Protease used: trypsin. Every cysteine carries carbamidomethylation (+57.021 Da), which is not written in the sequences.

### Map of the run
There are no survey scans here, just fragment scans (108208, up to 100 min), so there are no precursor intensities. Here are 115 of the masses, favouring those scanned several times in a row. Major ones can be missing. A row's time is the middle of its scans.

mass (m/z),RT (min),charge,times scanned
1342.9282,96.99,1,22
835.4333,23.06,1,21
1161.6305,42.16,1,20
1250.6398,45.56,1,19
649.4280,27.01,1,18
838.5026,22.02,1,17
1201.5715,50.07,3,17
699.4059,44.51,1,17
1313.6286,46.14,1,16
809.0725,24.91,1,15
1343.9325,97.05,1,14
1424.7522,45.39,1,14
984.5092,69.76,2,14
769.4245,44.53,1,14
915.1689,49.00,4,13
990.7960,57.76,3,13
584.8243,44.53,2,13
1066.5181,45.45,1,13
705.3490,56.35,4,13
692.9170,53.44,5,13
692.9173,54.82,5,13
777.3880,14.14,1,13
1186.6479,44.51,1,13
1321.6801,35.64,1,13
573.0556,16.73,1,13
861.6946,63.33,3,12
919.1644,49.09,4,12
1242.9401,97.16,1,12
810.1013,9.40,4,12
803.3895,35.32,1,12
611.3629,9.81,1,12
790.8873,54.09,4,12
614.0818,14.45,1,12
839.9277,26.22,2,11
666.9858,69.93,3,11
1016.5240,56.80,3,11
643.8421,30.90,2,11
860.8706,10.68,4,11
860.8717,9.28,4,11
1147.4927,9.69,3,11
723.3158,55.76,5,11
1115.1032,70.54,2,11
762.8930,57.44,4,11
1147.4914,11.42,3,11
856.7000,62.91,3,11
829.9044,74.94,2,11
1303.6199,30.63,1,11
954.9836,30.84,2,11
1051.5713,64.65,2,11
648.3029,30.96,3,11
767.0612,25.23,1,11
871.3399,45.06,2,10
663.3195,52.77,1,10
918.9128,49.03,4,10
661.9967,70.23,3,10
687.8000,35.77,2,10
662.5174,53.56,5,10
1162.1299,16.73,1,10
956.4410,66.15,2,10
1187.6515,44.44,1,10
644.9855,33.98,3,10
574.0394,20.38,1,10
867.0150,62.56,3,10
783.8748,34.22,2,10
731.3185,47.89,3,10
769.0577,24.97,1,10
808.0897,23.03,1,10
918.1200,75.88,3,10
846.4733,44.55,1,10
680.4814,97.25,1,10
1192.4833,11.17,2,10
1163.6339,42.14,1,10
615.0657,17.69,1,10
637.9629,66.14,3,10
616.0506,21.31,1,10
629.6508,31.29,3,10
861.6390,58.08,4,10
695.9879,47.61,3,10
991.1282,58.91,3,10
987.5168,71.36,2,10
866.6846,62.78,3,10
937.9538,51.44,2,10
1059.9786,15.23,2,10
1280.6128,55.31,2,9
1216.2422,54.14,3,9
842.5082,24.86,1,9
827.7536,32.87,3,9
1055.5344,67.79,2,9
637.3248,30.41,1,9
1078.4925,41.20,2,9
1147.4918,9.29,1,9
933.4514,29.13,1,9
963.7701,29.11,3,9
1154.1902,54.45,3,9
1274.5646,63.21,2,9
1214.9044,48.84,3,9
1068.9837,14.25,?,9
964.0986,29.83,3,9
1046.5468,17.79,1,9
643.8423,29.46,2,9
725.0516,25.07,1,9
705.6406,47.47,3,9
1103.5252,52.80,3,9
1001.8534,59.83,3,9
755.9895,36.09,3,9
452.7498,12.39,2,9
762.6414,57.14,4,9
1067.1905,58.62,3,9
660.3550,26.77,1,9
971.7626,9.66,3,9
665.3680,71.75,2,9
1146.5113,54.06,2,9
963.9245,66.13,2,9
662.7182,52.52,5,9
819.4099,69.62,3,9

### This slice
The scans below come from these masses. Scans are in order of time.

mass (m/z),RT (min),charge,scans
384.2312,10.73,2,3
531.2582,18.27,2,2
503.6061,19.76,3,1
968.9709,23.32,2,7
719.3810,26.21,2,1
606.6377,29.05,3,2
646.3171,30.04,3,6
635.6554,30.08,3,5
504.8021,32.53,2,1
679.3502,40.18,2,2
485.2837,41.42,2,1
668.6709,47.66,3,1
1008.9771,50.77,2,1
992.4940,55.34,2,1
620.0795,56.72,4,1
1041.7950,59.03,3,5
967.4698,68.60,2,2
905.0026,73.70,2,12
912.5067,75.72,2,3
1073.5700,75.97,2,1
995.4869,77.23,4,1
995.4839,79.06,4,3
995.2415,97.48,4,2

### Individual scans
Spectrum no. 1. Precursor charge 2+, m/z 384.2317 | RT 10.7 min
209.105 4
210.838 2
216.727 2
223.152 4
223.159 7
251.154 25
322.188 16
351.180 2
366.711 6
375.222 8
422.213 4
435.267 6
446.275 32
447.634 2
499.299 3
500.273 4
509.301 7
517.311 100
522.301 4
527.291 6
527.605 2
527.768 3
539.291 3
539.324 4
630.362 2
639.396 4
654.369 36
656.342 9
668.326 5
Putative peptide: LHAIASR [0.95]
Annotation:
446.275  y4
517.311  y5
654.369  y6
251.154  b2
322.188  b3
435.267  b4
499.299  y5-H2O
223.152  a2
375.222  p-H2O^2+
209.105  int HA

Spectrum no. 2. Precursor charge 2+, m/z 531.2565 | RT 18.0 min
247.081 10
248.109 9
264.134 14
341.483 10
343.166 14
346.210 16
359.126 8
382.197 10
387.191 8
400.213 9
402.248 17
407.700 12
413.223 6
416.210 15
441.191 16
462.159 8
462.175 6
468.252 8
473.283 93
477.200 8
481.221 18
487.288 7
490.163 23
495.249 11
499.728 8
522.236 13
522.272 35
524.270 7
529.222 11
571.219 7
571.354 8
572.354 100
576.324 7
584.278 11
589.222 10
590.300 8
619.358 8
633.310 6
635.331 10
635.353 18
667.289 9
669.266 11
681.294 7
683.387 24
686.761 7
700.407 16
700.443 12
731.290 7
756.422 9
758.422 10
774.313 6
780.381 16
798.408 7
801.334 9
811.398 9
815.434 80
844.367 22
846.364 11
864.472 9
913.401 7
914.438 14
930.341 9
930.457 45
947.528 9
Putative peptide: MDDQVANIR [0.99]
Annotation:
402.248  y3
473.283  y4
572.354  y5
700.407  y6
815.434  y7
930.457  y8
490.163  b4
589.222  b5
774.313  b7
683.387  y6-NH3
798.408  y7-NH3
571.219  b5-H2O

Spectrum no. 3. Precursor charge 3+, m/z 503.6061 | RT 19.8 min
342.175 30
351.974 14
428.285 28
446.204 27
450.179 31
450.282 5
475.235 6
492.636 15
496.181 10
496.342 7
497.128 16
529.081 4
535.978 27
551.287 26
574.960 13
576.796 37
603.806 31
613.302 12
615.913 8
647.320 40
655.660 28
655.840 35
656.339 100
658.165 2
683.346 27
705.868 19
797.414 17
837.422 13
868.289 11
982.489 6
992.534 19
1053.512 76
Putative peptide: VVTGVAN[Deamidated]ALAHRYH [0.60] or anything else [0.40]
Annotation:
475.235  y3
683.346  y5
342.175  y5^2+
982.489  y8
1053.512  y9
576.796  y10^2+
655.840  y12^2+
647.320  y12-NH3^2+

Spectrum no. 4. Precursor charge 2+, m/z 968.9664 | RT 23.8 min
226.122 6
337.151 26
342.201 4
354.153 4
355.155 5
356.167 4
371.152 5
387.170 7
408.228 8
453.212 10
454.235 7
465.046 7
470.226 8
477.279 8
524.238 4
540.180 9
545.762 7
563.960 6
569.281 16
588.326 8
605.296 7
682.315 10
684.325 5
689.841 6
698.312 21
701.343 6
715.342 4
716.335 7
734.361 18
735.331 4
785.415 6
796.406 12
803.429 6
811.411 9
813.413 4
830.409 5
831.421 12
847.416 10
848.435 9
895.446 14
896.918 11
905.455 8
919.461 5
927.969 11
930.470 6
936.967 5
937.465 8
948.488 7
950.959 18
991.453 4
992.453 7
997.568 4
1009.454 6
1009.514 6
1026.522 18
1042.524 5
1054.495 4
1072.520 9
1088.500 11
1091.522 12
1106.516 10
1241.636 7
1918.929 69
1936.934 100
Putative peptide: EPQVYTLPP[Oxidation]SREEM[Oxidation]TK [0.35] or anything else [0.65]
Annotation:
524.238  y4
1009.454  y8
1106.516  y9
355.155  b3
454.235  b4
831.421  b7
991.453  y8-H2O
992.453  y8-NH3
1088.500  y9-H2O
847.416  y14-NH3^2+
895.446  y15-H2O^2+
337.151  b3-H2O
813.413  b7-H2O
803.429  a7
936.967  p-CH4SO^2+
1936.934  p
937.465  p-CH4SO^2+ M+1

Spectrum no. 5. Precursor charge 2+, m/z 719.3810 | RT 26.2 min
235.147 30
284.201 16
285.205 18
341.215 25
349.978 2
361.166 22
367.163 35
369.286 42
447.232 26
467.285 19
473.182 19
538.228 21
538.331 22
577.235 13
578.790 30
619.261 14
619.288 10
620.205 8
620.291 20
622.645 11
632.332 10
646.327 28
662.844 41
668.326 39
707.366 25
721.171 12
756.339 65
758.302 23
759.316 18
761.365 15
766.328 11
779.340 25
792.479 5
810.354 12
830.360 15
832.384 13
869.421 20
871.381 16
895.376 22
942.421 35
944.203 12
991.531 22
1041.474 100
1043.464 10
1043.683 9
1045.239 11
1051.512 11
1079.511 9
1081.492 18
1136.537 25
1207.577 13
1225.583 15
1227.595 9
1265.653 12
Putative peptide: LVAIGDIHGDYHK [0.99]
Annotation:
447.232  y3
619.288  y5
756.339  y6
869.421  y7
1041.474  y9
1225.583  y11
662.844  y12^2+
284.201  b3
991.531  b10
646.327  b12^2+
1136.537  y10-H2O
1207.577  y11-H2O
473.182  int HGDY

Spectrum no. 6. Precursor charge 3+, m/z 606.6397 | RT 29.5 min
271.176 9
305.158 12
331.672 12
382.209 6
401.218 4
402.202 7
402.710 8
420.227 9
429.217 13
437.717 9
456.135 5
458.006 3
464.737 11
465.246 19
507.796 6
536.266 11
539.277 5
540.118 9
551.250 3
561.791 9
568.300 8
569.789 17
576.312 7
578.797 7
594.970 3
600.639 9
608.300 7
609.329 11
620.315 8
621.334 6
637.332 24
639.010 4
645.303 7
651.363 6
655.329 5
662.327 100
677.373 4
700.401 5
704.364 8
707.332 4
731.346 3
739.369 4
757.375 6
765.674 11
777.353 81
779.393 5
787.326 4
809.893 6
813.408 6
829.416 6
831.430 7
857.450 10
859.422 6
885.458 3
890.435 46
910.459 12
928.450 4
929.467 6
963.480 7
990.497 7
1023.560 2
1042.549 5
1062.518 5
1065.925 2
Putative peptide: EAAKPASTTALDPNEFR [0.90]
Annotation:
662.327  y5
331.672  y5^2+
777.353  y6
890.435  y7
1062.518  y9
568.300  b6
655.329  b7
857.450  b9
429.217  b9^2+
464.737  b10^2+
578.797  b12^2+
305.158  y2-NH3
645.303  y5-NH3
382.209  b4-H2O
637.332  b7-H2O
739.369  b8-NH3
910.459  b10-H2O
1023.560  b11-H2O
569.789  b12-H2O^2+
813.408  b16-H2O^2+
600.639  p-H2O^3+
271.176  int AAK

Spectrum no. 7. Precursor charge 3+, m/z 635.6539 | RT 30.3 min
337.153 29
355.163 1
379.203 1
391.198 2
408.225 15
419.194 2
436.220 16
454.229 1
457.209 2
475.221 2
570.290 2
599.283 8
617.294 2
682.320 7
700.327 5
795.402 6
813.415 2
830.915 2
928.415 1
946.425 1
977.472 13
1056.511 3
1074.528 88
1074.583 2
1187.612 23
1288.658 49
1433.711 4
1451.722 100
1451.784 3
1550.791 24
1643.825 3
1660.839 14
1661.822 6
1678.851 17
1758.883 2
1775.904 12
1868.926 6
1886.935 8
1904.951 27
Putative peptide: EPQVYTLPPSREEMTK [0.99]
Annotation:
379.203  y3
977.472  y8
1074.528  y9
1187.612  y10
1288.658  y11
1451.722  y12
1550.791  y13
1678.851  y14
1775.904  y15
355.163  b3
454.229  b4
617.294  b5
1056.511  y9-H2O
1433.711  y12-H2O
1660.839  y14-H2O
1661.822  y14-NH3
1758.883  y15-NH3
337.153  b3-H2O
436.220  b4-H2O
599.283  b5-H2O
700.327  b6-H2O
813.415  b7-H2O
1904.951  p
391.198  int QVY

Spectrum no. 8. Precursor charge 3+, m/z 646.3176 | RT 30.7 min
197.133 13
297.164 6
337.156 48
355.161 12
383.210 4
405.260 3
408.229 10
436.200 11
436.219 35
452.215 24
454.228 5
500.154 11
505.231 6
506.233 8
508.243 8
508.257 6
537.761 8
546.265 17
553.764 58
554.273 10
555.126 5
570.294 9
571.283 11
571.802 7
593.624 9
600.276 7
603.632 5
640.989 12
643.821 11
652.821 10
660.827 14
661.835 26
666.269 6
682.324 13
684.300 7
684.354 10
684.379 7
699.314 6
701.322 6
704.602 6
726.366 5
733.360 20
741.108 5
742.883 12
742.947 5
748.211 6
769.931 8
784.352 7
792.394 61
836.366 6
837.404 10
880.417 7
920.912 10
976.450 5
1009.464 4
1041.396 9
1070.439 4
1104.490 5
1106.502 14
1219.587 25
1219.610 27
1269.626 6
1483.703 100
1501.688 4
Putative peptide: EPQVYTLPP[Oxidation]SREEM[Oxidation]TK [0.35] or anything else [0.65]
Annotation:
1009.464  y8
505.231  y8^2+
1106.502  y9
553.764  y9^2+
1219.610  y10
660.827  y11^2+
1483.703  y12
355.161  b3
454.228  b4
506.233  y4-H2O
733.360  y12-H2O^2+
337.156  b3-H2O
436.219  b4-H2O
600.276  b5-NH3
701.322  b6-NH3

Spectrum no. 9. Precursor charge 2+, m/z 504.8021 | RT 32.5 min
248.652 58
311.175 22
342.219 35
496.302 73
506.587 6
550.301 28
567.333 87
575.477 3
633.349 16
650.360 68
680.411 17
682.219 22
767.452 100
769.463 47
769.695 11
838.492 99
Putative peptide: GLASLAHIAR [0.99]
Annotation:
496.302  y4
567.333  y5
680.411  y6
767.452  y7
838.492  y8
650.360  b7
342.219  y3-NH3
550.301  y5-NH3
311.175  b4-H2O

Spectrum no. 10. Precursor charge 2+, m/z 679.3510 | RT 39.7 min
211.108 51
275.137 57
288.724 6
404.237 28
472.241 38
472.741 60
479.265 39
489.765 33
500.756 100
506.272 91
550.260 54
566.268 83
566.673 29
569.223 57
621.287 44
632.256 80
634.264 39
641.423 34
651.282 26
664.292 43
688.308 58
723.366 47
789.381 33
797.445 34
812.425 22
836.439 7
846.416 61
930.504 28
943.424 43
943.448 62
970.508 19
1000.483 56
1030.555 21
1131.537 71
Putative peptide: LLMGPGPAN[Deamidated]AYPR [0.98]
Annotation:
506.272  y4
621.287  y5
789.381  y7
846.416  y8
943.448  y9
472.241  y9^2+
1000.483  y10
1131.537  y11
566.268  y11^2+

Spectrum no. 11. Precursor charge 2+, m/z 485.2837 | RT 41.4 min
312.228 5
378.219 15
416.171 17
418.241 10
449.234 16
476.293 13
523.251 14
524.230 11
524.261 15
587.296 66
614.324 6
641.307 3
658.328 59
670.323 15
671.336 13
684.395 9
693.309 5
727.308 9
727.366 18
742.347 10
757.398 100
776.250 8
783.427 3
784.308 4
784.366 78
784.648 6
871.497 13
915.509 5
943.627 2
Putative peptide: VLVAPEWR [0.90]
Annotation:
587.296  y4
658.328  y5
757.398  y6
312.228  b3
641.307  y5-NH3

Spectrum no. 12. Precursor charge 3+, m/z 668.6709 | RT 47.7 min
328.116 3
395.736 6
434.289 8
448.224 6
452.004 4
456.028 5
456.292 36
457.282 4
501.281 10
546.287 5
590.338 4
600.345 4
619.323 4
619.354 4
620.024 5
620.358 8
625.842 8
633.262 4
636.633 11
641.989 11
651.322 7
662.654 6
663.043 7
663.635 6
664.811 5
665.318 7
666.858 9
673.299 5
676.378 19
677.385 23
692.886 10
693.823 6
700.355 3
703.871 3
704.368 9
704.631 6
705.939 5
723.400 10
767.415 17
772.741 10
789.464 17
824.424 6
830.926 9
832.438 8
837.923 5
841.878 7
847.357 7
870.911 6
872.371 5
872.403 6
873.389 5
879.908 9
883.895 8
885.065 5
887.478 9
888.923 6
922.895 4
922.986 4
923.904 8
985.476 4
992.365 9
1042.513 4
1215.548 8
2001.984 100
Putative peptide: DDIESLKSDPDIGYPAIR [0.90]
Annotation:
456.292  y4
619.354  y5
676.378  y6
789.464  y7
501.281  y9^2+
830.926  y15^2+
887.478  y16^2+
673.299  b6
1215.548  b11
664.811  b12^2+
662.654  p-H2O^3+
328.116  int DPD
665.318  b12^2+ M+1

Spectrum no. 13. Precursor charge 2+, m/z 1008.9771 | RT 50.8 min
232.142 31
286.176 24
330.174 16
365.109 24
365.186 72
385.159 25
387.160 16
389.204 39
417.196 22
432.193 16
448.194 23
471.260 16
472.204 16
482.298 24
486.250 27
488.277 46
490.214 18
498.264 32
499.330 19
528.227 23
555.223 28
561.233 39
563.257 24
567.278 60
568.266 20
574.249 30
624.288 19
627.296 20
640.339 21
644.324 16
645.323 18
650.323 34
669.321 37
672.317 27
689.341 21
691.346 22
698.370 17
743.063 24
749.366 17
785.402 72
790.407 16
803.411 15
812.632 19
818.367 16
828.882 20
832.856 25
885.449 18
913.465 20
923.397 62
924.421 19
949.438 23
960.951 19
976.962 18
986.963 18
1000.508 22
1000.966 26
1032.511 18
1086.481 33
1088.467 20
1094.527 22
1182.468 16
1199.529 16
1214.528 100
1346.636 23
Putative peptide: VSLDTSSIQYESDNLMSK [0.60] or anything else [0.40]
Annotation:
365.186  y3
923.397  y8
1086.481  y9
1214.528  y10
803.411  b8
1094.527  b10
689.341  y6-H2O
498.264  b5-H2O
672.317  b7-H2O
785.402  b8-H2O
913.465  b9-H2O
389.204  int TSSI
417.196  int SLDT

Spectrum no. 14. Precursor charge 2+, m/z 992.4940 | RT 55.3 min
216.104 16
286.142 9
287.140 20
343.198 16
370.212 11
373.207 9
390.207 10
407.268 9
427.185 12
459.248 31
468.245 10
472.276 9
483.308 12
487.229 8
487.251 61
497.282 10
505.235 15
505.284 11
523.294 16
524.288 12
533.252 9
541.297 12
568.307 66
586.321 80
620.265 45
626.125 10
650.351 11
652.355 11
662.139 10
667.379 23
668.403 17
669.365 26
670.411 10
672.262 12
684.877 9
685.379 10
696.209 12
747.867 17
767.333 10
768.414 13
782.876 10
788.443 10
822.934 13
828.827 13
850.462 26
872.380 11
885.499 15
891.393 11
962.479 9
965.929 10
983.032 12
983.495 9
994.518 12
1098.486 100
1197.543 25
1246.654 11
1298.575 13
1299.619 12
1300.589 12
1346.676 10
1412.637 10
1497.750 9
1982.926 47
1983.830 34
Putative peptide: unidentified

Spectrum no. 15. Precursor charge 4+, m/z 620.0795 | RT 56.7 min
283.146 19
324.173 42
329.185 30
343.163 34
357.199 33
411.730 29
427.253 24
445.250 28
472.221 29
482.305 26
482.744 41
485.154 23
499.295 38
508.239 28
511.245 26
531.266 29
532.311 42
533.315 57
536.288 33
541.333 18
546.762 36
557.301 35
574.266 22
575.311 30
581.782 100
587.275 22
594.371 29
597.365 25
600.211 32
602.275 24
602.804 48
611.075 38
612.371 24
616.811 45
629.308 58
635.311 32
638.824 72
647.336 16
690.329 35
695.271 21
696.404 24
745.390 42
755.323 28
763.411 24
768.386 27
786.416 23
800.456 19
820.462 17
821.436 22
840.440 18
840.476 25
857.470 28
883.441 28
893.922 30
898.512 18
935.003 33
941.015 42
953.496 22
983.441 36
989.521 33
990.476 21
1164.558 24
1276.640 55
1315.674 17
Putative peptide: GKEILATSGMTIITADDLDDAAKK [0.90]
Annotation:
532.311  y5
647.336  y6
324.173  y6^2+
990.476  y9
531.266  y10^2+
581.782  y11^2+
745.390  y14^2+
541.333  b5
612.371  b6
800.456  b8
857.470  b9
629.308  y12-H2O^2+
594.371  b6-H2O
696.404  b7-NH3
840.440  b9-NH3
536.288  b11-H2O^2+
427.253  int EILA

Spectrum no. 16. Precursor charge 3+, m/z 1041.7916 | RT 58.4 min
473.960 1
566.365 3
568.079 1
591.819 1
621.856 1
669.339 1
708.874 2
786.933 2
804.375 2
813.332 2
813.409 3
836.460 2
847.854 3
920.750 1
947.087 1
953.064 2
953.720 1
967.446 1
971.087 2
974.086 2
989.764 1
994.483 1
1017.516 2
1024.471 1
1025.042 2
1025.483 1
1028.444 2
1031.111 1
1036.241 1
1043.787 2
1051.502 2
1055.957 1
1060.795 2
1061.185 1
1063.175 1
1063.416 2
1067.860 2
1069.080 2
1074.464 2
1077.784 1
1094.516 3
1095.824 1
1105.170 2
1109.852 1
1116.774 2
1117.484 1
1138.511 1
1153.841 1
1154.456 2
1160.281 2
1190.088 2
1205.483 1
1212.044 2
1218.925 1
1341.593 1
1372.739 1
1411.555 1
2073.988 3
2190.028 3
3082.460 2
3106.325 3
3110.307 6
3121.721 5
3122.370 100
Putative peptide: no reliable match

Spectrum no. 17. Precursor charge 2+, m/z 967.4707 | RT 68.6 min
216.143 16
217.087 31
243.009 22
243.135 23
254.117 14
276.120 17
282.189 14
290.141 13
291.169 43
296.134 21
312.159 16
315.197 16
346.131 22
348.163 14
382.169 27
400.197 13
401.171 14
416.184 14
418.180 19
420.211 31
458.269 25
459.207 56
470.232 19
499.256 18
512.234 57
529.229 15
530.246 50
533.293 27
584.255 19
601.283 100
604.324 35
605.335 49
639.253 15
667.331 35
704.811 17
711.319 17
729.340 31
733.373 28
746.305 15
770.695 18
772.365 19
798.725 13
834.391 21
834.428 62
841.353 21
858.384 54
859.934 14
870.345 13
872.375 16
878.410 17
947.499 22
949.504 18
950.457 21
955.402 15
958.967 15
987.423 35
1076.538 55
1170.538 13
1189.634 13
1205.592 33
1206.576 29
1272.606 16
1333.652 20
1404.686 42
Putative peptide: SELEAAQEELTEALESGK [0.99]
Annotation:
291.169  y3
420.211  y4
533.293  y5
604.324  y6
733.373  y7
834.428  y8
947.499  y9
1076.538  y10
1205.592  y11
1333.652  y12
667.331  y12^2+
1404.686  y13
459.207  b4
530.246  b5
601.283  b6
729.340  b7
858.384  b8
987.423  b9
312.159  b3-H2O
512.234  b5-H2O
711.319  b7-H2O
841.353  b8-NH3
958.967  p-NH3^2+
243.135  int EL

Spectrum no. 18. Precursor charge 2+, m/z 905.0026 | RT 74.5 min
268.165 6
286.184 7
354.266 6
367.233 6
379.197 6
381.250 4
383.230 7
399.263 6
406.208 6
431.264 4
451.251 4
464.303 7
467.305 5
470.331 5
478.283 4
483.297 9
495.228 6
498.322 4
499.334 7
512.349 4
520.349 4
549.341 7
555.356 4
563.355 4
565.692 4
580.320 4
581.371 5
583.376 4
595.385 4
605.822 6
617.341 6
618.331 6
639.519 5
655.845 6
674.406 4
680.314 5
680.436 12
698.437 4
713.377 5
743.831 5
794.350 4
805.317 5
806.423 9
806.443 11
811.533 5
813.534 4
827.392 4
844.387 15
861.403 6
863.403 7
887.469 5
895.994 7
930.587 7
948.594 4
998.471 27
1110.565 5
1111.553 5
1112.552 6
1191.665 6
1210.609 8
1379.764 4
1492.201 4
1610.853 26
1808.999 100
Putative peptide: VVSVLTVLHQDWLN[Deamidated]GK [0.85] or anything else [0.15]
Annotation:
618.331  y5
861.403  y7
998.471  y8
1111.553  y9
1210.609  y10
605.822  y10^2+
1610.853  y14
498.322  b5
698.437  b7
811.533  b8
948.594  b9
1191.665  b11
844.387  y7-NH3
268.165  b3-H2O
367.233  b4-H2O
581.371  b6-H2O
680.436  b7-H2O
930.587  b9-H2O
470.331  a5
895.994  p-H2O^2+
1808.999  p
399.263  int VSVL
1112.552  y9 M+1

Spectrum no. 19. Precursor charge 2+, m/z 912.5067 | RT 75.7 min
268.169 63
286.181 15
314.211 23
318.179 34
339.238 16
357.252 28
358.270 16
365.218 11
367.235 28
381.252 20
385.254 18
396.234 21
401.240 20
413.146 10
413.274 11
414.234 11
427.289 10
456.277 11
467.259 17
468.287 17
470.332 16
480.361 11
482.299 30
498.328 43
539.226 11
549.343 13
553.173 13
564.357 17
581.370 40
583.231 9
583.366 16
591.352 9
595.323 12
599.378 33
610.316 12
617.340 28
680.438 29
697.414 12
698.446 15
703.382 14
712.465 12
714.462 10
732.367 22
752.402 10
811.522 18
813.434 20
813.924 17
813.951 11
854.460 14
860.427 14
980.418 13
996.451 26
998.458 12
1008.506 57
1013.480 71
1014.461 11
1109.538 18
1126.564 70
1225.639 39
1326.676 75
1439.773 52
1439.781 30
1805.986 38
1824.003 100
Relative to scan 18, the neutral mass is about 15.01 Da heavier. The peaks in common include that scan's b5, b7 and b8. Shifted by that mass: scan 18's y8 to 1013.480, y9 to 1126.564, y10 to 1225.639.
Putative peptide: VVSVLTVLH[Oxidation]QDWLNGK [0.90]
Annotation:
318.179  y3
617.340  y5
732.367  y6
860.427  y7
1013.480  y8
1126.564  y9
1225.639  y10
1326.676  y11
1439.773  y12
813.434  y14^2+
286.181  b3
498.328  b5
599.378  b6
698.446  b7
811.522  b8
414.234  y4-NH3
996.451  y8-NH3
1109.538  y9-NH3
854.460  y15-NH3^2+
268.169  b3-H2O
367.235  b4-H2O
581.370  b6-H2O
680.438  b7-H2O
595.323  b11-H2O^2+
470.332  a5
1824.003  p
401.240  int SVLT
413.274  int VLTV
427.289  int LTVL
467.259  int TVLH[Oxidation]

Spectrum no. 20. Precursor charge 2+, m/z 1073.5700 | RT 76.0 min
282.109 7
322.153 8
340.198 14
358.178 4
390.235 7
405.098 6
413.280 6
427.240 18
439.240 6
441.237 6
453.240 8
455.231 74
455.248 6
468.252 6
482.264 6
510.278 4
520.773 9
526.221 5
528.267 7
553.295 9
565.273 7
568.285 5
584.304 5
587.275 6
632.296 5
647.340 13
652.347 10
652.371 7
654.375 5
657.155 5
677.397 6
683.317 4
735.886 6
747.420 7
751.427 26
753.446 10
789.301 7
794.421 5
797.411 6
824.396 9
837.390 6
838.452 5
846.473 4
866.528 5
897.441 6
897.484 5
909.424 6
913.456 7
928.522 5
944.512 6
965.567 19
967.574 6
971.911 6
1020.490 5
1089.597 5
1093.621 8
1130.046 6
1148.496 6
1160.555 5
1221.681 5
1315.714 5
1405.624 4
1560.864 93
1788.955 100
Putative peptide: [Gln->pyro-Glu]-QFVPMPIEQQTIVVYAATK [0.99]
Annotation:
390.235  y4
553.295  y5
652.371  y6
751.427  y7
965.567  y9
1093.621  y10
1221.681  y11
1560.864  y14
1788.955  y16
944.512  y17^2+
358.178  b3
455.231  b4
683.317  b6
439.240  int PMPI

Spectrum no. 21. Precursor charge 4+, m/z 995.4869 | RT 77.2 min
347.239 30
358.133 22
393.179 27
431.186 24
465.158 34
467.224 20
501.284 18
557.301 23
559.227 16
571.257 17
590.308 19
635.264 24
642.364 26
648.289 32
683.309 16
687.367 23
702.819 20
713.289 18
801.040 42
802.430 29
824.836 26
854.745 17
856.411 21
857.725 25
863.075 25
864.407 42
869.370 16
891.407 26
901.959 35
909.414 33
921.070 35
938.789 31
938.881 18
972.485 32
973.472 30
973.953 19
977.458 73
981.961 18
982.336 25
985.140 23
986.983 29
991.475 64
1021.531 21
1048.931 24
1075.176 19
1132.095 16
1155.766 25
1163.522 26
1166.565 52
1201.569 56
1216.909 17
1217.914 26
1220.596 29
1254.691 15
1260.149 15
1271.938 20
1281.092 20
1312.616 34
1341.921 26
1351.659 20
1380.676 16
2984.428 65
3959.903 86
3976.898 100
Putative peptide: unidentified

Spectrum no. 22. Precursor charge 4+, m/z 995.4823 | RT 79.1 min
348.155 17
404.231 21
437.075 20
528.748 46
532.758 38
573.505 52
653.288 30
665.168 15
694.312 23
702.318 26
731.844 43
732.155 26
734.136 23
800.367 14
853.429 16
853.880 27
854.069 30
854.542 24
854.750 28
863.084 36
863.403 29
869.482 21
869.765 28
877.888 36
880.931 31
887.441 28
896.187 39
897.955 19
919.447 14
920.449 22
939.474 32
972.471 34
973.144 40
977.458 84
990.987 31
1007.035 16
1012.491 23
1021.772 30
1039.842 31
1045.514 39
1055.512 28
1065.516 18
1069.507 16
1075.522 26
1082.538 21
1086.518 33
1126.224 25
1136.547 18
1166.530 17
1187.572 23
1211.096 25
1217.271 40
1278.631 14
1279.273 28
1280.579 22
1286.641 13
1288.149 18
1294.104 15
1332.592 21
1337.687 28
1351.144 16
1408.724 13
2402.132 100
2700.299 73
Putative peptide: NAHSATTWSGQYVGGAEARINTQWLLTSGTTEANAWK at M+1 [0.70] or N[Deamidated]AHSATTWSGQYVGGAEARINTQWLLTSGTTEANAWK [0.15] or anything else [0.15]
Deamidation and a 13C precursor both add about 1 Da.
Annotation, taking the likeliest candidate:
404.231  y3
920.449  y8
977.458  y9
532.758  y10^2+
1278.631  y12
853.429  y15^2+
1288.149  y24^2+
1337.687  y25^2+
702.318  b13^2+
1086.518  b21^2+
1294.104  b24^2+
863.084  b24^3+
2700.299  b25
990.987  p-NH3^4+

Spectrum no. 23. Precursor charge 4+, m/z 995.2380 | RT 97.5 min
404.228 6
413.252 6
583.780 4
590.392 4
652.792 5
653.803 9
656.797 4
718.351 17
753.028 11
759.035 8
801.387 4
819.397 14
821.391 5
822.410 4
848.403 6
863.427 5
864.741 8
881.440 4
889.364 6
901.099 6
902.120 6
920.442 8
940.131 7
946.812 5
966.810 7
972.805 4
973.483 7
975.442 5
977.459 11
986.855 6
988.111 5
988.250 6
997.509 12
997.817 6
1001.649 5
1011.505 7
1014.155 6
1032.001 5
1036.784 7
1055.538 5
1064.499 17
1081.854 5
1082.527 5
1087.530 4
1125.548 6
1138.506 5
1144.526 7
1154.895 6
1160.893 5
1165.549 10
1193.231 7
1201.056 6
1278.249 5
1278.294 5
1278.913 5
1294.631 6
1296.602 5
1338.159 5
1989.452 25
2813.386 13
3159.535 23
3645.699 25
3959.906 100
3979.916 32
Putative peptide: NAHSATTWSGQYVGGAEARINTQWLLTSGTTEANAWK [0.90]
Annotation:
404.228  y3
718.351  y6
819.397  y7
920.442  y8
977.459  y9
1064.499  y10
1165.549  y11
652.792  b12^2+
1201.056  b23^2+
2813.386  b26
3159.535  b30
1087.530  b31^3+
3645.699  b35
801.387  y7-H2O
1989.452  p^2+
413.252  int WLL

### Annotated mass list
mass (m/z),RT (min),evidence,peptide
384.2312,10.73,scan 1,LHAIASR
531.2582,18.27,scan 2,MDDQVANIR
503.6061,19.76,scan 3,VVTGVAN[Deamidated]ALAHRYH (uncertain)
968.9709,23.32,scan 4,EPQVYTLPP[Oxidation]SREEM[Oxidation]TK (only a guess)
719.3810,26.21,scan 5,LVAIGDIHGDYHK
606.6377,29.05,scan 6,EAAKPASTTALDPNEFR
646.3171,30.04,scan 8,EPQVYTLPP[Oxidation]SREEM[Oxidation]TK (only a guess)
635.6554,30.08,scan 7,EPQVYTLPPSREEMTK
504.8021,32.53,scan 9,GLASLAHIAR
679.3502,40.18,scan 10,LLMGPGPAN[Deamidated]AYPR
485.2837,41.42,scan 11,VLVAPEWR
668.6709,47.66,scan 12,DDIESLKSDPDIGYPAIR
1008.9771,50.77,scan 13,VSLDTSSIQYESDNLMSK (uncertain)
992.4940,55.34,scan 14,no label
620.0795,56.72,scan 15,GKEILATSGMTIITADDLDDAAKK
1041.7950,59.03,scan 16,no label
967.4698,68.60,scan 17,SELEAAQEELTEALESGK
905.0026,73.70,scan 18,VVSVLTVLHQDWLN[Deamidated]GK
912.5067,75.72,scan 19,VVSVLTVLH[Oxidation]QDWLNGK
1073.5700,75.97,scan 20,[Gln->pyro-Glu]-QFVPMPIEQQTIVVYAATK
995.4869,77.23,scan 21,no label
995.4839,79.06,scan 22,NAHSATTWSGQYVGGAEARINTQWLLTSGTTEANAWK at M+1 (uncertain)
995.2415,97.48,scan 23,NAHSATTWSGQYVGGAEARINTQWLLTSGTTEANAWK